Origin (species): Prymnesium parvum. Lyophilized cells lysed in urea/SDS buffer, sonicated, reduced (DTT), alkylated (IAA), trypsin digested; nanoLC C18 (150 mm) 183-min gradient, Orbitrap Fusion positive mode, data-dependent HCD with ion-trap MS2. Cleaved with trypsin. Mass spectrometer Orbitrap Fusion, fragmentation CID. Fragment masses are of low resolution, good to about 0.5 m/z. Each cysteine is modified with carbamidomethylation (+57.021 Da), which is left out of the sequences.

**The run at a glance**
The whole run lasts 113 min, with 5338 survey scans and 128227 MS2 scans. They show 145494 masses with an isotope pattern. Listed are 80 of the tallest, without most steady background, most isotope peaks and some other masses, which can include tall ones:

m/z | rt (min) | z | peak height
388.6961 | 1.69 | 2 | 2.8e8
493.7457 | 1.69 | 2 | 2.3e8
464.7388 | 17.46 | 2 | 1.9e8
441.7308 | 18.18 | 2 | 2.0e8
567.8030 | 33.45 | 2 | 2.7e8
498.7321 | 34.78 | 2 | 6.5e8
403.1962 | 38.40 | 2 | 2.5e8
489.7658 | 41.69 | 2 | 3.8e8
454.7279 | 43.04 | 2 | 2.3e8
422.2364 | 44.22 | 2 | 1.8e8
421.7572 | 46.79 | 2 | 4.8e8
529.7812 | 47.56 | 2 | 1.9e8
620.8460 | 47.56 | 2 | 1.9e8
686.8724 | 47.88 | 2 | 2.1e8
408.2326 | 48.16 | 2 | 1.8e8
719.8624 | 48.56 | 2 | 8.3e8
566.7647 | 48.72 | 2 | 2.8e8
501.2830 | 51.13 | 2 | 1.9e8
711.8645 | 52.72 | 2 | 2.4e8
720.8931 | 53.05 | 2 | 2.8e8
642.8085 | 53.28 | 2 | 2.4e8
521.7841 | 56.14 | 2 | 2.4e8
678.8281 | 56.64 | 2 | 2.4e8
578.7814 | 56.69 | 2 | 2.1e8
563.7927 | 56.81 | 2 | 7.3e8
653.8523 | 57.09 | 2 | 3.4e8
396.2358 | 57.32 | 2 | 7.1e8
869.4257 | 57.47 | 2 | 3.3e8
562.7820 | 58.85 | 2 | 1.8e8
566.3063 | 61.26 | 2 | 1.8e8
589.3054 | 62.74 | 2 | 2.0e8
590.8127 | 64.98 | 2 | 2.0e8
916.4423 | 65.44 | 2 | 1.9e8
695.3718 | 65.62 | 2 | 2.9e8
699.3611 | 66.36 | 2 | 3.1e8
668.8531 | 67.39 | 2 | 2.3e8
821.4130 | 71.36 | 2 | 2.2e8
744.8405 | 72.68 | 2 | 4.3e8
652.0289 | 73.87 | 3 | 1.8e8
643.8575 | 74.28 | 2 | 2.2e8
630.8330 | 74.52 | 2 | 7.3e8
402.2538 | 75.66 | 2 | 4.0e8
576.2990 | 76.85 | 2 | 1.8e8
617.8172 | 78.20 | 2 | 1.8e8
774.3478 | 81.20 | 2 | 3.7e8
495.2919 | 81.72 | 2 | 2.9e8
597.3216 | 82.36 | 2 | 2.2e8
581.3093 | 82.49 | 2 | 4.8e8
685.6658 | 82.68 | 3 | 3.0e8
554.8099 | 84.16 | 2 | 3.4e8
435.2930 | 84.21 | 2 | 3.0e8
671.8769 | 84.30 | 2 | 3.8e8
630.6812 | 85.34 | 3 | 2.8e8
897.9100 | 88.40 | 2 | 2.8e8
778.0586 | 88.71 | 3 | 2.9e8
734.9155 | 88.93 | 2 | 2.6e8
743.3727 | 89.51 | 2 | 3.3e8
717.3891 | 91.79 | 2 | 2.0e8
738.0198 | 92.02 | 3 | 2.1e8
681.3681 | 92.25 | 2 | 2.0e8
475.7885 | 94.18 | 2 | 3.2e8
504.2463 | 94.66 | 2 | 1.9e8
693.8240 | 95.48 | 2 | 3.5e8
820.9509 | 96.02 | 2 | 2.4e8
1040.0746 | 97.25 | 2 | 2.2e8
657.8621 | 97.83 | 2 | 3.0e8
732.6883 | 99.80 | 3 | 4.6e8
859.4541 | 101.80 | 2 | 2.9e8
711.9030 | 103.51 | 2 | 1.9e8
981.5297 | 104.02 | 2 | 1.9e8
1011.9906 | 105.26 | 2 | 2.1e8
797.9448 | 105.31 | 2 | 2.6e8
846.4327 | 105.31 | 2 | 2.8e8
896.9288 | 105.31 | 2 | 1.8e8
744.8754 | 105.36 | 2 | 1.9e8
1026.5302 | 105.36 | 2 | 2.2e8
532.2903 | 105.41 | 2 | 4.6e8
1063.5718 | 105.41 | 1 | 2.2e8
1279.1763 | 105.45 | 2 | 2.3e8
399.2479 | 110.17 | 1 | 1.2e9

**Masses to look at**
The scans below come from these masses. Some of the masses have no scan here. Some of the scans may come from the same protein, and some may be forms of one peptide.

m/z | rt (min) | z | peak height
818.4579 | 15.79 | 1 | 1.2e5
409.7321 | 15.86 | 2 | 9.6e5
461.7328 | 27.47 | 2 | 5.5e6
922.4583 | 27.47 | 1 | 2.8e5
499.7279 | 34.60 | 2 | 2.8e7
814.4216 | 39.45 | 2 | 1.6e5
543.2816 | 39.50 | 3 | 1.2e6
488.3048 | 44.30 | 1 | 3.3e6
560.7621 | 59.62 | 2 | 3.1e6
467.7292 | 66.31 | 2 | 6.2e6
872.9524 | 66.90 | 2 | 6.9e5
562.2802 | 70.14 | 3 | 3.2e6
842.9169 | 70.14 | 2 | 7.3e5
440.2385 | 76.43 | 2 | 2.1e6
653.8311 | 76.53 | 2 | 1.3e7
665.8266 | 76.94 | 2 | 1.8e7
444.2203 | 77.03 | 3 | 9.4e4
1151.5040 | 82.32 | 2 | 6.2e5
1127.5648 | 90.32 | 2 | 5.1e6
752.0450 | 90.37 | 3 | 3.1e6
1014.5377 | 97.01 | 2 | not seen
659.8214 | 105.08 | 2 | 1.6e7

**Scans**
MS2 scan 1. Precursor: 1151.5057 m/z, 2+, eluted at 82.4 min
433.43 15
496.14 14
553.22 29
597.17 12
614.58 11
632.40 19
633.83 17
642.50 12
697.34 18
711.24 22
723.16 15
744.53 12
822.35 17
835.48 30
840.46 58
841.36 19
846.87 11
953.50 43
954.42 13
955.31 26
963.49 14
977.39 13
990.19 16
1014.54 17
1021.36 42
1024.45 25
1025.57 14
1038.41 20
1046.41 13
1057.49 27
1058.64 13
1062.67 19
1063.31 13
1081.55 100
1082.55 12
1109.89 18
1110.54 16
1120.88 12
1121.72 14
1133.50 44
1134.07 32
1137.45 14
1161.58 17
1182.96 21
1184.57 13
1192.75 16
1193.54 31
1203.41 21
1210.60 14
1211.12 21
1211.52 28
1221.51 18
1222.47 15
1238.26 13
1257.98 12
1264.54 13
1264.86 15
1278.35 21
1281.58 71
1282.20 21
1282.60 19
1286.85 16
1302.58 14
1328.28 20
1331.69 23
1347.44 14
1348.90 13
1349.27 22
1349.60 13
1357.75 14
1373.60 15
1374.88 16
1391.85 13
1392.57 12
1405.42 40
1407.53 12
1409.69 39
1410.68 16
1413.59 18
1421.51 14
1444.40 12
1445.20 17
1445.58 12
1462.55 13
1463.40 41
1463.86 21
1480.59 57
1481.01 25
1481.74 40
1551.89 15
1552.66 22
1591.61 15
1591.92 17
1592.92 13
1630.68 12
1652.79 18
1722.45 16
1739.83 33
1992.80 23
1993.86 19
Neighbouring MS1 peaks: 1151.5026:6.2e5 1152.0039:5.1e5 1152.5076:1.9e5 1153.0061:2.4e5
Candidate: SAGSEMSTAAQAEGAIEGTGADYK (secure)
Source protein: VCBS repeat-containing protein (AB1Y20_021665, A0AB34JKC1)
Fragment annotation: 496.14 is y4, 553.22 is y5, 711.24 is y7, 840.46 is y8, 953.50 is y9, 1024.45 is y10, 1081.55 is y11, 1210.60 is y12, 1281.58 is y13, 1409.69 is y14, 1480.59 is y15, 1551.89 is y16, 1652.79 is y17, 1739.83 is y18, 822.35 is b9, 1021.36 is b11, 1221.51 is b13, 1278.35 is b14, 1349.60 is b15, 1462.55 is b16, 1591.61 is b17, 1992.80 is b22, 1264.54 is y13-NH3, 1392.57 is y14-NH3, 1203.41 is b13-H2O, 1445.58 is b16-NH3, 1630.68 is b18-H2O, 1193.54 is y12-NH3 or a13, 841.36 is y8+i, 954.42 is y9+i, 1025.57 is y10+i, 1082.55 is y11+i, 1222.47 is b13+i, 1410.68 is y14+i, 1993.86 is b22+i

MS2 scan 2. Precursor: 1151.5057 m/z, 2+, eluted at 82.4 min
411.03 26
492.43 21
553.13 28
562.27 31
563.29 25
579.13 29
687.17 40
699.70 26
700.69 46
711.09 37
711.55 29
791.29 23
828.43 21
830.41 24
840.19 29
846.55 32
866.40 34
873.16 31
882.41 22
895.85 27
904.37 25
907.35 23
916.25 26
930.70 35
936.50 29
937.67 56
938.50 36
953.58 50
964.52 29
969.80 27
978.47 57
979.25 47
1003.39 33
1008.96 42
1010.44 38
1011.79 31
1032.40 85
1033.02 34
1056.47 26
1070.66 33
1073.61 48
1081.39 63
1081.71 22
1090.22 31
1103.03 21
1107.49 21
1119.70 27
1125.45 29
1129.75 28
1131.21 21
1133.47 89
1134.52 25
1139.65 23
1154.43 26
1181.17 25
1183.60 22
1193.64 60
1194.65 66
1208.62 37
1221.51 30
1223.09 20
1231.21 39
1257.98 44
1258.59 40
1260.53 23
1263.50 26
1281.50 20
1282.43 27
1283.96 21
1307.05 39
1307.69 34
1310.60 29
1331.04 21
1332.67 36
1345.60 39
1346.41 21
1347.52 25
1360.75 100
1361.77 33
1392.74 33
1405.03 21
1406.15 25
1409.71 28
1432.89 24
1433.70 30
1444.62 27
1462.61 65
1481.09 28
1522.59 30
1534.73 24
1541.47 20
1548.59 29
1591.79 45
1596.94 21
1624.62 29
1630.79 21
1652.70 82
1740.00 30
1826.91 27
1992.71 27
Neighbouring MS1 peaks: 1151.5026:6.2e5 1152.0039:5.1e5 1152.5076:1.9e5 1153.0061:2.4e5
Same precursor as scan 1 and at about the same time. Recurring here: that scan's y7, y8, y9, y11, y13, y14, y17 and y18.
Candidate: SAGSEMSTAAQAEGAIEGTGADYK (probable)
Source protein: VCBS repeat-containing protein (AB1Y20_021665, A0AB34JKC1)
Fragment annotation: 553.13 is y5, 711.09 is y7, 840.19 is y8, 953.58 is y9, 1081.39 is y11, 1281.50 is y13, 1409.71 is y14, 1652.70 is y17, 1740.00 is y18, 1221.51 is b13, 1462.61 is b16, 1591.79 is b17, 1992.71 is b22, 1263.50 is y13-H2O, 1534.73 is y16-NH3, 1003.39 is b11-H2O, 1260.53 is b14-H2O, 1444.62 is b16-H2O, 1630.79 is b18-H2O

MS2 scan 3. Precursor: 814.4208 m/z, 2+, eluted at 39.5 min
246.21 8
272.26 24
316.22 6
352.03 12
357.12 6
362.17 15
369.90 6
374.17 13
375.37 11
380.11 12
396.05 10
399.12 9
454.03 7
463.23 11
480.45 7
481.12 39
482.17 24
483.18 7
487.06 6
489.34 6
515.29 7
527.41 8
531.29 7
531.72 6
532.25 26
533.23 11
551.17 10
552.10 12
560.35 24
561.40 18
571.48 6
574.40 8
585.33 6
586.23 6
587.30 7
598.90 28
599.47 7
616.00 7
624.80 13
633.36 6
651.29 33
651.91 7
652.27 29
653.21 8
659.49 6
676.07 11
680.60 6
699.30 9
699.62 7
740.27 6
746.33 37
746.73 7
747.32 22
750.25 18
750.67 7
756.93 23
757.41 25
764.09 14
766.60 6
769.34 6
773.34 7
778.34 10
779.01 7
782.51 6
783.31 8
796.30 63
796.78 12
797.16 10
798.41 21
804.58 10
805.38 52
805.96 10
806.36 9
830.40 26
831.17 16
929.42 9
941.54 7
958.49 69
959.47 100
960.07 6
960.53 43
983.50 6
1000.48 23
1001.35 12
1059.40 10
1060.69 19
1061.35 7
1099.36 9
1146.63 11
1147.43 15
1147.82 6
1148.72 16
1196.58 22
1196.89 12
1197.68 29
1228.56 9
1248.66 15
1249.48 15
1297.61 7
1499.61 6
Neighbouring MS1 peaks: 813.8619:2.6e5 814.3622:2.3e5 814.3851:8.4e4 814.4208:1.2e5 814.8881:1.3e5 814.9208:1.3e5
Candidate: DGVKDIAVGNNGQVNK (probable)
Source protein: VCBS repeat-containing protein (AB1Y20_021665, A0AB34JKC1)
Fragment annotation: 659.49 is y6, 773.34 is y7, 830.40 is y8, 929.42 is y9, 1000.48 is y10, 1228.56 is y12, 756.93 is y15(2+), 272.26 is b3, 515.29 is b5, 699.30 is b7, 798.41 is b8, 527.41 is y5-H2O, 983.50 is y10-NH3, 941.54 is a10, 805.38 is p-H2O(2+), 1001.35 is y10+i

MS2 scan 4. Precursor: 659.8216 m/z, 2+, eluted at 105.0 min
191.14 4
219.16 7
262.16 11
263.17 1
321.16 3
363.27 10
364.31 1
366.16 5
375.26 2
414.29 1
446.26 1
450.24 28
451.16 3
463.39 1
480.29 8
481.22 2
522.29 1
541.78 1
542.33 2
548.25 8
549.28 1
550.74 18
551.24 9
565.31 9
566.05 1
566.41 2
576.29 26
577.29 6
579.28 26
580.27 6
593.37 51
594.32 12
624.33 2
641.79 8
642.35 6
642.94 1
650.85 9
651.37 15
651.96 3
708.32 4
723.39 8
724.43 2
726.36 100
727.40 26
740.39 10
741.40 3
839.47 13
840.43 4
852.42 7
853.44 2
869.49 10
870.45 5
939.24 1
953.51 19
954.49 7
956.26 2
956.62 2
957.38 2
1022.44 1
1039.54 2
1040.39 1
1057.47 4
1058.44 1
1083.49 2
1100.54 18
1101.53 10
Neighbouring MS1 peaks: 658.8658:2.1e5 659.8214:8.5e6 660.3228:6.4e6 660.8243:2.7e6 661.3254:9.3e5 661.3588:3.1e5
Candidate: AFFNIFESTSR (secure)
Source protein: VCBS repeat-containing protein (AB1Y20_021665, A0AB34JKC1)
Fragment annotation: 262.16 is y2, 363.27 is y3, 450.24 is y4, 579.28 is y5, 726.36 is y6, 839.47 is y7, 953.51 is y8, 1100.54 is y9, 550.74 is y9(2+), 624.33 is y10(2+), 219.16 is b2, 366.16 is b3, 480.29 is b4, 593.37 is b5, 740.39 is b6, 869.49 is b7, 956.62 is b8, 1057.47 is b9, 708.32 is y6-H2O, 576.29 is b5-NH3, 723.39 is b6-NH3, 852.42 is b7-NH3, 191.14 is a2, 565.31 is a5, 650.85 is p-H2O(2+), 364.31 is y3+i, 451.16 is y4+i, 481.22 is b4+i, 577.29 is b5-NH3+i, 580.27 is y5+i, 594.32 is b5+i, 724.43 is b6-NH3+i, 727.40 is y6+i, 741.40 is b6+i, 840.43 is y7+i, 853.44 is b7-NH3+i, 870.45 is b7+i, 954.49 is y8+i, 1058.44 is b9+i, 1101.53 is y9+i

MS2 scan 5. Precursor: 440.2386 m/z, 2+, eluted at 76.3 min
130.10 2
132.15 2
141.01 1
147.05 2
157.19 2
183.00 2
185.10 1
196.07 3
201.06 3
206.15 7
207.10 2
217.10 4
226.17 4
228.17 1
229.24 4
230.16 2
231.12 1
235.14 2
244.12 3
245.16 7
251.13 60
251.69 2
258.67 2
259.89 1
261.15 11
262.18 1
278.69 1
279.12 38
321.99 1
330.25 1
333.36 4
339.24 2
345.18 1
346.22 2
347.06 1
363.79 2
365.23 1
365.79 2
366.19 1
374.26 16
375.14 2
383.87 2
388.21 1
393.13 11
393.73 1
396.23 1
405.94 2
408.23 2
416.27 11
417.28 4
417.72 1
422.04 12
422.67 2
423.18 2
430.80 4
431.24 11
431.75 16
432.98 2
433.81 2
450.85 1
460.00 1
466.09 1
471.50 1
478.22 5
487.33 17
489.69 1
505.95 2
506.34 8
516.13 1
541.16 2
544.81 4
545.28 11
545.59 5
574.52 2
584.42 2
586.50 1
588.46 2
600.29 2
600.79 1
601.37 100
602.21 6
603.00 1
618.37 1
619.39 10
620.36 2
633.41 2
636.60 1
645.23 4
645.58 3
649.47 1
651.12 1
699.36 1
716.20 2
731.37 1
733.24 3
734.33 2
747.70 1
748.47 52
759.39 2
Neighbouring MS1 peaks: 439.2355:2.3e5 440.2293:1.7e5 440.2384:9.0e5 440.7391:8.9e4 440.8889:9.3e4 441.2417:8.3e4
Candidate: MFNLLNK (secure)
Source protein: cellulose 1,4-beta-cellobiosidase (non-reducing end) (AB1Y20_001061, A0AB34K770)
Fragment annotation: 147.05 is y1, 374.26 is y3, 487.33 is y4, 601.37 is y5, 748.47 is y6, 279.12 is b2, 393.13 is b3, 506.34 is b4, 619.39 is b5, 733.24 is b6, 584.42 is y5-NH3, 251.13 is a2, 478.22 is a4, 261.15 is y2 or b2-H2O, 431.24 is p-H2O(2+), 620.36 is b5+i

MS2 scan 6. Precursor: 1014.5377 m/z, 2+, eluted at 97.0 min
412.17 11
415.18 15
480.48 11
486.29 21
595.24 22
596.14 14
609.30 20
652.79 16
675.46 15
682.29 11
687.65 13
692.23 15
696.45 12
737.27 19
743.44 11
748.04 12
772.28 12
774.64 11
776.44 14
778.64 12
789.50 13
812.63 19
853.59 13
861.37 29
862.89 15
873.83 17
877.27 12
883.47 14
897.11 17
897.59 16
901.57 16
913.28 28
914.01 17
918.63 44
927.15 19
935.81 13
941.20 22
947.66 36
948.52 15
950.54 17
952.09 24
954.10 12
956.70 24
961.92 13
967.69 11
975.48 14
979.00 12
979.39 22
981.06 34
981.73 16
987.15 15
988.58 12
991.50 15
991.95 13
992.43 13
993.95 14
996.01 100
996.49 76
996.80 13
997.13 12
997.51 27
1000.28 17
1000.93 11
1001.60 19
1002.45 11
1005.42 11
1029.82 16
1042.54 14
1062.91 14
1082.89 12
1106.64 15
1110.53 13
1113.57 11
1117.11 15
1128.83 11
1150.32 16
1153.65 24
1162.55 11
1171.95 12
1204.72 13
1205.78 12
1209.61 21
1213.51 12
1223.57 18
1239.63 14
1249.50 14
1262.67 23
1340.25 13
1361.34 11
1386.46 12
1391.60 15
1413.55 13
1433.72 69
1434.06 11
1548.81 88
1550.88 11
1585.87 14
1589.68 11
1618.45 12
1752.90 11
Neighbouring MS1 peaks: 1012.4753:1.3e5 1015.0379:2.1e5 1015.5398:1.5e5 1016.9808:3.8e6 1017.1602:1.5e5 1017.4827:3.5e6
Candidate: not identified

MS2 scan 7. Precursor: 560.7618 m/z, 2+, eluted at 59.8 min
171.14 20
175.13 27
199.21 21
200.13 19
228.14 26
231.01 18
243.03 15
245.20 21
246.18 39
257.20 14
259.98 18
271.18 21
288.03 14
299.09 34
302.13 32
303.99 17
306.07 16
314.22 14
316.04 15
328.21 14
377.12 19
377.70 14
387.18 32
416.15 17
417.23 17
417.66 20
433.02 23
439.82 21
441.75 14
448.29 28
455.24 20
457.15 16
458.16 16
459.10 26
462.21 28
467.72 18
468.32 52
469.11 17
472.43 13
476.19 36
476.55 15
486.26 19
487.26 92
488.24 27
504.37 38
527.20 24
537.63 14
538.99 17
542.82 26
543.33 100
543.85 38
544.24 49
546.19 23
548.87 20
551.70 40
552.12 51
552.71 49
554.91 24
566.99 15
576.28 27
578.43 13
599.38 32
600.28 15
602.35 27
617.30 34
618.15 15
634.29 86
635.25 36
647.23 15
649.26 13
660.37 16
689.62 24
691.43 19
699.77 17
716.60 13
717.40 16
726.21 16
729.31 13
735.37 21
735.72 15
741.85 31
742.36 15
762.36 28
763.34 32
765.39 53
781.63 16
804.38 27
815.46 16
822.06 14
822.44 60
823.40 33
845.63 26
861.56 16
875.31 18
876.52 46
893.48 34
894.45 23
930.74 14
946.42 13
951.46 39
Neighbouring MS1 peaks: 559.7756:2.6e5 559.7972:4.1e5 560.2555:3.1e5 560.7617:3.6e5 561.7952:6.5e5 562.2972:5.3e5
Candidate: GGIAGMGEAMAR (secure)
Source protein: cellulose 1,4-beta-cellobiosidase (non-reducing end) (AB1Y20_001061, A0AB34K770)
Fragment annotation: 175.13 is y1, 246.18 is y2, 377.12 is y3, 448.29 is y4, 634.29 is y6, 765.39 is y7, 822.44 is y8, 893.48 is y9, 228.14 is b3, 299.09 is b4, 487.26 is b6, 946.42 is b11, 804.38 is y8-H2O, 271.18 is a4, 328.21 is a5, 552.12 is p-H2O(2+), 488.24 is b6+i, 635.25 is y6+i, 823.40 is y8+i, 894.45 is y9+i

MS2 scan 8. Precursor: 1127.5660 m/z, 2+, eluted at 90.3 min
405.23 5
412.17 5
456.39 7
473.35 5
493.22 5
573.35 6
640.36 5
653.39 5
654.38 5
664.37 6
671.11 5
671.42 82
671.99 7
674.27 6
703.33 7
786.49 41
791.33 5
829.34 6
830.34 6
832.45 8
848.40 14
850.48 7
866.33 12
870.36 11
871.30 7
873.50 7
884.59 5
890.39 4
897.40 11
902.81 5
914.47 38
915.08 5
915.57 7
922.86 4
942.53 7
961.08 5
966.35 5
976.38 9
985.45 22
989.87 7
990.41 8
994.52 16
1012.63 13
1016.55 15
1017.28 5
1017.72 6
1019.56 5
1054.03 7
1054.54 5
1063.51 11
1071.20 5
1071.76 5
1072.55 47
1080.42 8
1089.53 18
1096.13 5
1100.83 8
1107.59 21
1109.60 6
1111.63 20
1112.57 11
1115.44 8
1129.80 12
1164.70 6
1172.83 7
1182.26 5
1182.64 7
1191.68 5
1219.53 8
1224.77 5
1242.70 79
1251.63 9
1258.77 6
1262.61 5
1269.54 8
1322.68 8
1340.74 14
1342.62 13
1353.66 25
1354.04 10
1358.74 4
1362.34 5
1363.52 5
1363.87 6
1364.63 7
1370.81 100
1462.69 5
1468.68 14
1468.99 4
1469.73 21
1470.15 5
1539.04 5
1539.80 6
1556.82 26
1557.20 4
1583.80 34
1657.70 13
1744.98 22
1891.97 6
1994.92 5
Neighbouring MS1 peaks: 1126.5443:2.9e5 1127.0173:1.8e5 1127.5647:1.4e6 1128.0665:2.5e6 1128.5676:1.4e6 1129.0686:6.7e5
Candidate: FQSFSTSVQIGSAQDPTNVIK (secure)
Source protein: VCBS repeat-containing protein (AB1Y20_021665, A0AB34JKC1)
Fragment annotation: 473.35 is y4, 671.42 is y6, 786.49 is y7, 914.47 is y8, 985.45 is y9, 1072.55 is y10, 1129.80 is y11, 1242.70 is y12, 1370.81 is y13, 1469.73 is y14, 1556.82 is y15, 1657.70 is y16, 1744.98 is y17, 1891.97 is y18, 990.41 is y19(2+), 1054.03 is y20(2+), 884.59 is b8, 1012.63 is b9, 1182.64 is b11, 1269.54 is b12, 1340.74 is b13, 1468.68 is b14, 1583.80 is b15, 1994.92 is b19, 456.39 is y4-NH3, 653.39 is y6-H2O, 654.38 is y6-NH3, 897.40 is y8-NH3, 1111.63 is y11-H2O, 1224.77 is y12-H2O, 1353.66 is y13-NH3, 1539.80 is y15-NH3, 493.22 is b4-NH3, 866.33 is b8-H2O, 994.52 is b9-H2O, 1107.59 is b10-H2O, 1164.70 is b11-H2O, 1251.63 is b12-H2O, 1322.68 is b13-H2O, 1112.57 is y11-H2O+i

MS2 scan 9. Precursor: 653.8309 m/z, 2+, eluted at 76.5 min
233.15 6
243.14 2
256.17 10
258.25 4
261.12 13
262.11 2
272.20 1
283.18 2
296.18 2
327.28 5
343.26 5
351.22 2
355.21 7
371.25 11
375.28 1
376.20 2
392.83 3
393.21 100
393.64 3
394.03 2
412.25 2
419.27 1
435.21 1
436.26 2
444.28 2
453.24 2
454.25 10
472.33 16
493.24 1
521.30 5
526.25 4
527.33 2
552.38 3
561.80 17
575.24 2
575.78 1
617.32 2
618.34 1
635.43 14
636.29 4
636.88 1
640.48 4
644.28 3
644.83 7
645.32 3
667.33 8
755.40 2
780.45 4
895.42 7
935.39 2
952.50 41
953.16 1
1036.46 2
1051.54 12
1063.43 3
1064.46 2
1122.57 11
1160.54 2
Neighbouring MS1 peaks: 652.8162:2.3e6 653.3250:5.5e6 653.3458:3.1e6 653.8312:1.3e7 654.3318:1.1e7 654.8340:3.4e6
Candidate: AIAVGDLDSNGFK (secure)
Source protein: VCBS repeat-containing protein (AB1Y20_021665, A0AB34JKC1)
Fragment annotation: 351.22 is y3, 552.38 is y5, 667.33 is y6, 780.45 is y7, 895.42 is y8, 952.50 is y9, 1051.54 is y10, 526.25 is y10(2+), 1122.57 is y11, 561.80 is y11(2+), 256.17 is b3, 355.21 is b4, 527.33 is b6, 640.48 is b7, 755.40 is b8, 1160.54 is b12, 935.39 is y9-NH3, 327.28 is a4, 644.83 is p-H2O(2+)

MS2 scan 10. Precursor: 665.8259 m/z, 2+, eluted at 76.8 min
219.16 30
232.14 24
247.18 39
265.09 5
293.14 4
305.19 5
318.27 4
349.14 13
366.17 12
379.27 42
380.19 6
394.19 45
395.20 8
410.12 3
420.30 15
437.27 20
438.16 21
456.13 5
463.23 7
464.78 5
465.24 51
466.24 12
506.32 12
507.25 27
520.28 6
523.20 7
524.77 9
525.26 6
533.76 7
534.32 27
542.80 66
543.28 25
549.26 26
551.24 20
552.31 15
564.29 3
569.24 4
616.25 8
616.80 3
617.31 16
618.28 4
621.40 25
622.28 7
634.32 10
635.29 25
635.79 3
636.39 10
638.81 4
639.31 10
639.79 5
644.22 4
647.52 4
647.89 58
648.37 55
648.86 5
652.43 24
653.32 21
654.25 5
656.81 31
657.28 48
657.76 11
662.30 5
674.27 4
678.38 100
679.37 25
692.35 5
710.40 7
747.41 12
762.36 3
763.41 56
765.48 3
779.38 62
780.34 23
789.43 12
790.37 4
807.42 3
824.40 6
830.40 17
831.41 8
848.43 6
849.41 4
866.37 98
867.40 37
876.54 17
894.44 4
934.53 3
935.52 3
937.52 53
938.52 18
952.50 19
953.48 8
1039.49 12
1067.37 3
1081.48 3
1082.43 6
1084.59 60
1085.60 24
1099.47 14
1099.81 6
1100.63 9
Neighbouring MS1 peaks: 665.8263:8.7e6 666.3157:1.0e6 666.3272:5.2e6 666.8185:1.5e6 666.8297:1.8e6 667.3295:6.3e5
Candidate: VFFASTGNQFGR (secure)
Source protein: VCBS repeat-containing protein (AB1Y20_021665, A0AB34JKC1)
Fragment annotation: 232.14 is y2, 379.27 is y3, 507.25 is y4, 621.40 is y5, 678.38 is y6, 779.38 is y7, 866.37 is y8, 937.52 is y9, 1084.59 is y10, 542.80 is y10(2+), 247.18 is b2, 394.19 is b3, 465.24 is b4, 552.31 is b5, 710.40 is b7, 824.40 is b8, 952.50 is b9, 1099.47 is b10, 762.36 is y7-NH3, 848.43 is y8-H2O, 534.32 is b5-H2O, 635.29 is b6-H2O, 692.35 is b7-H2O, 807.42 is b8-NH3, 934.53 is b9-H2O, 1081.48 is b10-H2O, 1082.43 is b10-NH3, 219.16 is a2, 366.17 is a3, 437.27 is a4, 657.28 is p-H2O(2+), 380.19 is y3+i, 395.20 is b3+i, 466.24 is b4+i, 622.28 is y5+i, 679.37 is y6+i, 780.34 is y7+i, 867.40 is y8+i, 938.52 is y9+i, 953.48 is b9+i, 1085.60 is y10+i

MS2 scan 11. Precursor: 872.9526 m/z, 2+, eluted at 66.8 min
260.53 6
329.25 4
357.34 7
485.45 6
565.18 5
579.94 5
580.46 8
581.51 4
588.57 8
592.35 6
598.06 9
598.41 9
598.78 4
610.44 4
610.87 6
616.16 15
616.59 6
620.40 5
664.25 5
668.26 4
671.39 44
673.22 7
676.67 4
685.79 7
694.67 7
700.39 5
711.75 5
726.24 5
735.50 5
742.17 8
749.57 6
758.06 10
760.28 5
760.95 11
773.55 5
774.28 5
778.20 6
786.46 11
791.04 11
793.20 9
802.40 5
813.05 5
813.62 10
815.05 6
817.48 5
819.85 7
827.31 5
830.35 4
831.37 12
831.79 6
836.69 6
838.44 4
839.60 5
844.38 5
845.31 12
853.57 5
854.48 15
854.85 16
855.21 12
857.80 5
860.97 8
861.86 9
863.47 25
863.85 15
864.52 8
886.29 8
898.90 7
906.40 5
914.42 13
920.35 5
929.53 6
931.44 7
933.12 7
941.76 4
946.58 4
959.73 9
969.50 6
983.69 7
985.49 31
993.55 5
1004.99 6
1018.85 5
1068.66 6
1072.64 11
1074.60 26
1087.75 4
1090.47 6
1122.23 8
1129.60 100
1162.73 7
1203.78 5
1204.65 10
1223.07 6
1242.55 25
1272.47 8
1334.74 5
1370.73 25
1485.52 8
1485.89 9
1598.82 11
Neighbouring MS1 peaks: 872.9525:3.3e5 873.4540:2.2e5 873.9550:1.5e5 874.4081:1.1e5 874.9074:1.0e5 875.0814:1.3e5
Against scan 8, the neutral mass is about 509.23 Da lighter. Recurring here: scan 8's y6, y7, y8, y9, y10, y11, y12 and y13. Shifted by that mass, divided by the ion's charge: scan 8's b12 to 760.28 (b8 here), b13 to 831.37 (b9 here), b15 to 1074.60 (b11 here), y19(2+) to 735.50 (y14(2+) here).
Candidate: STSVQIGSAQDPTNVIK (secure)
Source protein: VCBS repeat-containing protein (AB1Y20_021665, A0AB34JKC1)
Fragment annotation: 671.39 is y6, 786.46 is y7, 914.42 is y8, 985.49 is y9, 1072.64 is y10, 1129.60 is y11, 1242.55 is y12, 1370.73 is y13, 735.50 is y14(2+), 760.28 is b8, 831.37 is b9, 1074.60 is b11, 1272.47 is b13, 1598.82 is b16, 598.41 is b6-H2O, 931.44 is a10, 863.85 is p-H2O(2+)

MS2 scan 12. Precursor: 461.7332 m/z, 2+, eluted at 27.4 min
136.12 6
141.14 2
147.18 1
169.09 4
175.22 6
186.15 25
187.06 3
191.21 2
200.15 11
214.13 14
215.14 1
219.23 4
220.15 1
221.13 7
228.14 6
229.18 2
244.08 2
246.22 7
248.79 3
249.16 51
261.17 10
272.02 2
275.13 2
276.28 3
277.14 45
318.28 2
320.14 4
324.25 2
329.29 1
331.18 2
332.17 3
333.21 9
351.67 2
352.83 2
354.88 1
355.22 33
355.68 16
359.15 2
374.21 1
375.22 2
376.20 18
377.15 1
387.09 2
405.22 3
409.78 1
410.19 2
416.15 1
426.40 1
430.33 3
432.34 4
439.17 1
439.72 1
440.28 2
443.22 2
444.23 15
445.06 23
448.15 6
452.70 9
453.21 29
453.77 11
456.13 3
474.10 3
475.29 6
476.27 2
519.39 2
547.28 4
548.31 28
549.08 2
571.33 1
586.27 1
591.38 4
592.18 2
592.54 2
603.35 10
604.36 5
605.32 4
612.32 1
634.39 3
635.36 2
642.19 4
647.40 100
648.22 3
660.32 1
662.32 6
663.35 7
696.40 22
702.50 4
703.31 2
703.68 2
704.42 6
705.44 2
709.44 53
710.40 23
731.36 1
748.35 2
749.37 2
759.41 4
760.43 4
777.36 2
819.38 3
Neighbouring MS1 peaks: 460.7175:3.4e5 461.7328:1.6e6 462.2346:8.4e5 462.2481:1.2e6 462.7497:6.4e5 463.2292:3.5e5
Candidate: YGVQVDNK (probable)
Source protein: cellulose 1,4-beta-cellobiosidase (non-reducing end) (AB1Y20_001061, A0AB34K770)
Fragment annotation: 261.17 is y2, 376.20 is y3, 475.29 is y4, 603.35 is y5, 702.50 is y6, 221.13 is b2, 320.14 is b3, 448.15 is b4, 547.28 is b5, 662.32 is b6, 430.33 is b4-H2O, 452.70 is p-H2O(2+), 377.15 is y3+i, 476.27 is y4+i, 604.36 is y5+i, 703.31 is y6+i

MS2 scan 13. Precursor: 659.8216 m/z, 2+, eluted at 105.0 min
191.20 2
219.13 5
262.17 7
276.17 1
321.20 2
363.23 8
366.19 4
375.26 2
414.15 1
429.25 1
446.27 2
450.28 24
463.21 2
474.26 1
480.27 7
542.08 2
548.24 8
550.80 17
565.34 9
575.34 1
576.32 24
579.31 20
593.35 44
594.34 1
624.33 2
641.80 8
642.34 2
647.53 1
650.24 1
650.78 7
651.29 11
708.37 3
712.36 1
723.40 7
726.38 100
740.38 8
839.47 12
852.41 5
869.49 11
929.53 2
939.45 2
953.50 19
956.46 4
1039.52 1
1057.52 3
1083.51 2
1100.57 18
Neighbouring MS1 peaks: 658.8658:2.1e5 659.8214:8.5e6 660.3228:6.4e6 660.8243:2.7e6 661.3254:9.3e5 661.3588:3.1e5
Same precursor as scan 4 and at about the same time. The peaks in common include that scan's y4, y5, y6, y7, y8, y9, y9(2+) and y10(2+).
Candidate: AFFNIFESTSR (secure)
Source protein: VCBS repeat-containing protein (AB1Y20_021665, A0AB34JKC1)
Fragment annotation: 262.17 is y2, 363.23 is y3, 450.28 is y4, 579.31 is y5, 726.38 is y6, 839.47 is y7, 953.50 is y8, 1100.57 is y9, 550.80 is y9(2+), 624.33 is y10(2+), 219.13 is b2, 366.19 is b3, 480.27 is b4, 593.35 is b5, 740.38 is b6, 869.49 is b7, 956.46 is b8, 1057.52 is b9, 708.37 is y6-H2O, 463.21 is b4-NH3, 575.34 is b5-H2O, 576.32 is b5-NH3, 723.40 is b6-NH3, 852.41 is b7-NH3, 939.45 is b8-NH3, 1039.52 is b9-H2O, 191.20 is a2, 565.34 is a5, 650.78 is p-H2O(2+), 594.34 is b5+i

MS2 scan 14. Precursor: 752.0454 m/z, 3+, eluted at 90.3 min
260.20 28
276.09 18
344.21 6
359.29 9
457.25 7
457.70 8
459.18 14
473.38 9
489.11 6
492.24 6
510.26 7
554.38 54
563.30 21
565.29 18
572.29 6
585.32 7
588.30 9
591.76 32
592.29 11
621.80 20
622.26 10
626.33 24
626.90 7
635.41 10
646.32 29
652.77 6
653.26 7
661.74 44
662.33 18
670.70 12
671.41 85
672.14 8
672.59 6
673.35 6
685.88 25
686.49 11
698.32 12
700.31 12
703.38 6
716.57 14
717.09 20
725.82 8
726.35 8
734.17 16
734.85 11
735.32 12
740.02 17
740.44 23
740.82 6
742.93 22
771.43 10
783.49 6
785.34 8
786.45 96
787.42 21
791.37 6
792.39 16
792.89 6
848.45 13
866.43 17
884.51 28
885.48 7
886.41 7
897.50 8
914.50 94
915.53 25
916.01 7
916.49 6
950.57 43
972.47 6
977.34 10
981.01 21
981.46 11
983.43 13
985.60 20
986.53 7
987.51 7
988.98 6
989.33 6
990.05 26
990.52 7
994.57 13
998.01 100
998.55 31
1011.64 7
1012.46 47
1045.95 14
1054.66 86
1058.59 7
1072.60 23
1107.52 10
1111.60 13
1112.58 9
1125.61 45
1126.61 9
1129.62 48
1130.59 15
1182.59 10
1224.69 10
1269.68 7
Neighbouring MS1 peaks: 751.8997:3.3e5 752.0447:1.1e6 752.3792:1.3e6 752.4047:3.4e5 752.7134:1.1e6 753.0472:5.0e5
Same neutral mass as scan 8, at another charge and at about the same time. Shared peaks include scan 8's y4, y6, y7, y8, y9, y10, y11 and y19(2+).
Candidate: FQSFSTSVQIGSAQDPTNVIK (secure)
Source protein: VCBS repeat-containing protein (AB1Y20_021665, A0AB34JKC1)
Fragment annotation: 260.20 is y2, 359.29 is y3, 473.38 is y4, 671.41 is y6, 786.45 is y7, 914.50 is y8, 985.60 is y9, 1072.60 is y10, 1129.62 is y11, 565.29 is y11(2+), 621.80 is y12(2+), 685.88 is y13(2+), 990.05 is y19(2+), 276.09 is b2, 510.26 is b4, 698.32 is b6, 785.34 is b7, 884.51 is b8, 1012.46 is b9, 1125.61 is b10, 563.30 is b10(2+), 1182.59 is b11, 591.76 is b11(2+), 1269.68 is b12, 635.41 is b12(2+), 734.85 is b14(2+), 792.39 is b15(2+), 998.01 is b19(2+), 1054.66 is b20(2+), 897.50 is y8-NH3, 1111.60 is y11-H2O, 1224.69 is y12-H2O, 492.24 is b4-H2O, 866.43 is b8-H2O, 1107.52 is b10-H2O, 554.38 is b10-H2O(2+), 626.33 is b12-H2O(2+), 661.74 is b13-H2O(2+), 725.82 is b14-H2O(2+), 783.49 is b15-H2O(2+), 988.98 is b19-H2O(2+), 787.42 is y7+i, 885.48 is b8+i, 915.53 is y8+i, 986.53 is y9+i, 1112.58 is y11-H2O+i, 1126.61 is b10+i, 1130.59 is y11+i

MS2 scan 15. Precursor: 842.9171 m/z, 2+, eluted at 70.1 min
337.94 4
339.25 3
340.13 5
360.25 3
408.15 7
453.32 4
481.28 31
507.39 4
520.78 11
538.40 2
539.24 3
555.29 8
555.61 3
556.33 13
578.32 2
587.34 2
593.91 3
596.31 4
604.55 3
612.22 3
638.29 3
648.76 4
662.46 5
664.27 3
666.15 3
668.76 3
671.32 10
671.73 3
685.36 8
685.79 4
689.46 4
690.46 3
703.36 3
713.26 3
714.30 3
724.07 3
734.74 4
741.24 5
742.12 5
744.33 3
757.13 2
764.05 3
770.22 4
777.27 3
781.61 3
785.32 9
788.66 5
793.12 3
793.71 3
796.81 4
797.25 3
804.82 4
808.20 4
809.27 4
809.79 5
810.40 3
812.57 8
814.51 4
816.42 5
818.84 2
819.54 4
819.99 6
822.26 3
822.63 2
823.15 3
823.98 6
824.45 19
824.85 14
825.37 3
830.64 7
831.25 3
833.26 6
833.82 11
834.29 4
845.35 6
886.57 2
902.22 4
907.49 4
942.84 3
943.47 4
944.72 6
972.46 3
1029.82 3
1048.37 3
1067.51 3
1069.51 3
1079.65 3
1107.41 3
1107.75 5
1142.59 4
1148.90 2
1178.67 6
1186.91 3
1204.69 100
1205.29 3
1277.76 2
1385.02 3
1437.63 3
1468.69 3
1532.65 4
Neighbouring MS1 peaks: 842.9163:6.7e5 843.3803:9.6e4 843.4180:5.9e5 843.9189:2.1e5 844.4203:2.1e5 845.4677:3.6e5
Candidate: DEVHPYVPIQVCTK (secure)
Source protein: cellulose 1,4-beta-cellobiosidase (non-reducing end) (AB1Y20_001061, A0AB34K770)
Fragment annotation: 408.15 is y3, 507.39 is y4, 1107.75 is y9, 1204.69 is y10, 671.32 is y11(2+), 785.32 is y13(2+), 481.28 is b4, 578.32 is b5, 741.24 is b6, 1178.67 is b10, 1277.76 is b11, 1437.63 is b12, 453.32 is a4, 812.57 is a7, 833.82 is p-H2O(2+)

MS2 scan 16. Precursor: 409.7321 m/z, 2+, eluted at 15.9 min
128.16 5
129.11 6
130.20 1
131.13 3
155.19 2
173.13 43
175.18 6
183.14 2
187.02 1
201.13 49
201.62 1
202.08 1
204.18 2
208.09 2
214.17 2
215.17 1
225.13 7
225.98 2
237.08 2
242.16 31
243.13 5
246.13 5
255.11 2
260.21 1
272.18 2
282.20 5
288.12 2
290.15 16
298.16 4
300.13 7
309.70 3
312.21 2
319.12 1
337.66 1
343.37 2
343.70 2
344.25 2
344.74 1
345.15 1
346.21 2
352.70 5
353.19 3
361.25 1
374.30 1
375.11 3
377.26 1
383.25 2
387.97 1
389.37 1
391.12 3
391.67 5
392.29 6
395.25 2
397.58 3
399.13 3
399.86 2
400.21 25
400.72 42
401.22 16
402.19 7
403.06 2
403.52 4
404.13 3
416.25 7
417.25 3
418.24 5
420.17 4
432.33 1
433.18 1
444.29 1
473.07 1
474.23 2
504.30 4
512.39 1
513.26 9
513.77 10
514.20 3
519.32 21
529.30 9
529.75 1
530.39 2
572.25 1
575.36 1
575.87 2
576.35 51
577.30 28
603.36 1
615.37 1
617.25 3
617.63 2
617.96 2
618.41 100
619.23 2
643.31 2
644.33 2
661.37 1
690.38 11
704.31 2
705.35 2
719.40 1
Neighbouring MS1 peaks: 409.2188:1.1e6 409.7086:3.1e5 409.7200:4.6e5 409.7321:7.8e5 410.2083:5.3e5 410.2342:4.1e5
Candidate: TVVVTDGK (probable)
Source protein: VCBS repeat-containing protein (AB1Y20_021665, A0AB34JKC1)
Fragment annotation: 204.18 is y2, 420.17 is y4, 519.32 is y5, 618.41 is y6, 201.13 is b2, 300.13 is b3, 129.11 is y1-H2O, 282.20 is b3-H2O, 173.13 is a2, 400.72 is p-H2O(2+), 619.23 is y6+i

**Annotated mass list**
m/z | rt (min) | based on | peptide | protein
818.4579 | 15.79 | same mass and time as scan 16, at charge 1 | TVVVTDGK | VCBS repeat-containing protein (A0AB34JKC1)
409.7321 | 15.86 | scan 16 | TVVVTDGK | VCBS repeat-containing protein (A0AB34JKC1)
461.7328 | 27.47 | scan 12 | YGVQVDNK | cellulose 1,4-beta-cellobiosidase (non-reducing end) (A0AB34K770)
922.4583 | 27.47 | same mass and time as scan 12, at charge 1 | YGVQVDNK | cellulose 1,4-beta-cellobiosidase (non-reducing end) (A0AB34K770)
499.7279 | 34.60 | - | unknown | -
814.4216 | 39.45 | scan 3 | DGVKDIAVGNNGQVNK | VCBS repeat-containing protein (A0AB34JKC1)
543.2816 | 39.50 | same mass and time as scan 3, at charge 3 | DGVKDIAVGNNGQVNK | VCBS repeat-containing protein (A0AB34JKC1)
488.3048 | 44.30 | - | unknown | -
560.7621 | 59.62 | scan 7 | GGIAGMGEAMAR | cellulose 1,4-beta-cellobiosidase (non-reducing end) (A0AB34K770)
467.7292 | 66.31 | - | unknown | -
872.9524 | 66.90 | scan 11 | STSVQIGSAQDPTNVIK | VCBS repeat-containing protein (A0AB34JKC1)
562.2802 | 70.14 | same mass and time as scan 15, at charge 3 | DEVHPYVPIQVCTK | cellulose 1,4-beta-cellobiosidase (non-reducing end) (A0AB34K770)
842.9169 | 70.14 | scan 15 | DEVHPYVPIQVCTK | cellulose 1,4-beta-cellobiosidase (non-reducing end) (A0AB34K770)
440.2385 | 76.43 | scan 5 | MFNLLNK | cellulose 1,4-beta-cellobiosidase (non-reducing end) (A0AB34K770)
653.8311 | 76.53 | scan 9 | AIAVGDLDSNGFK | VCBS repeat-containing protein (A0AB34JKC1)
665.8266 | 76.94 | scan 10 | VFFASTGNQFGR | VCBS repeat-containing protein (A0AB34JKC1)
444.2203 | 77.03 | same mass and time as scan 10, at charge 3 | VFFASTGNQFGR | VCBS repeat-containing protein (A0AB34JKC1)
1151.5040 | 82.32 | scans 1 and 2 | SAGSEMSTAAQAEGAIEGTGADYK | VCBS repeat-containing protein (A0AB34JKC1)
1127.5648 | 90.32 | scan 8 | FQSFSTSVQIGSAQDPTNVIK | VCBS repeat-containing protein (A0AB34JKC1)
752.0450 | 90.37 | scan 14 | FQSFSTSVQIGSAQDPTNVIK | VCBS repeat-containing protein (A0AB34JKC1)
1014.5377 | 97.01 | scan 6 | unknown | -
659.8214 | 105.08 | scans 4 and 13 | AFFNIFESTSR | VCBS repeat-containing protein (A0AB34JKC1)

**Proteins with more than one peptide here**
- Scans 1, 2, 3, 4, 8, 9, 10, 11, 13, 14 and 16: 8 peptides of VCBS repeat-containing protein (AB1Y20_021665, A0AB34JKC1). These scans cover residues 257-267, 270-281, 514-534, 743-755, 909-924, 1373-1380 and 1443-1466 of its 1540 residues.
- Scans 5, 7, 12 and 15: 4 peptides of cellulose 1,4-beta-cellobiosidase (non-reducing end) (AB1Y20_001061, A0AB34K770). These scans cover residues 24-37, 105-112, 148-154 and 395-406 of its 553 residues.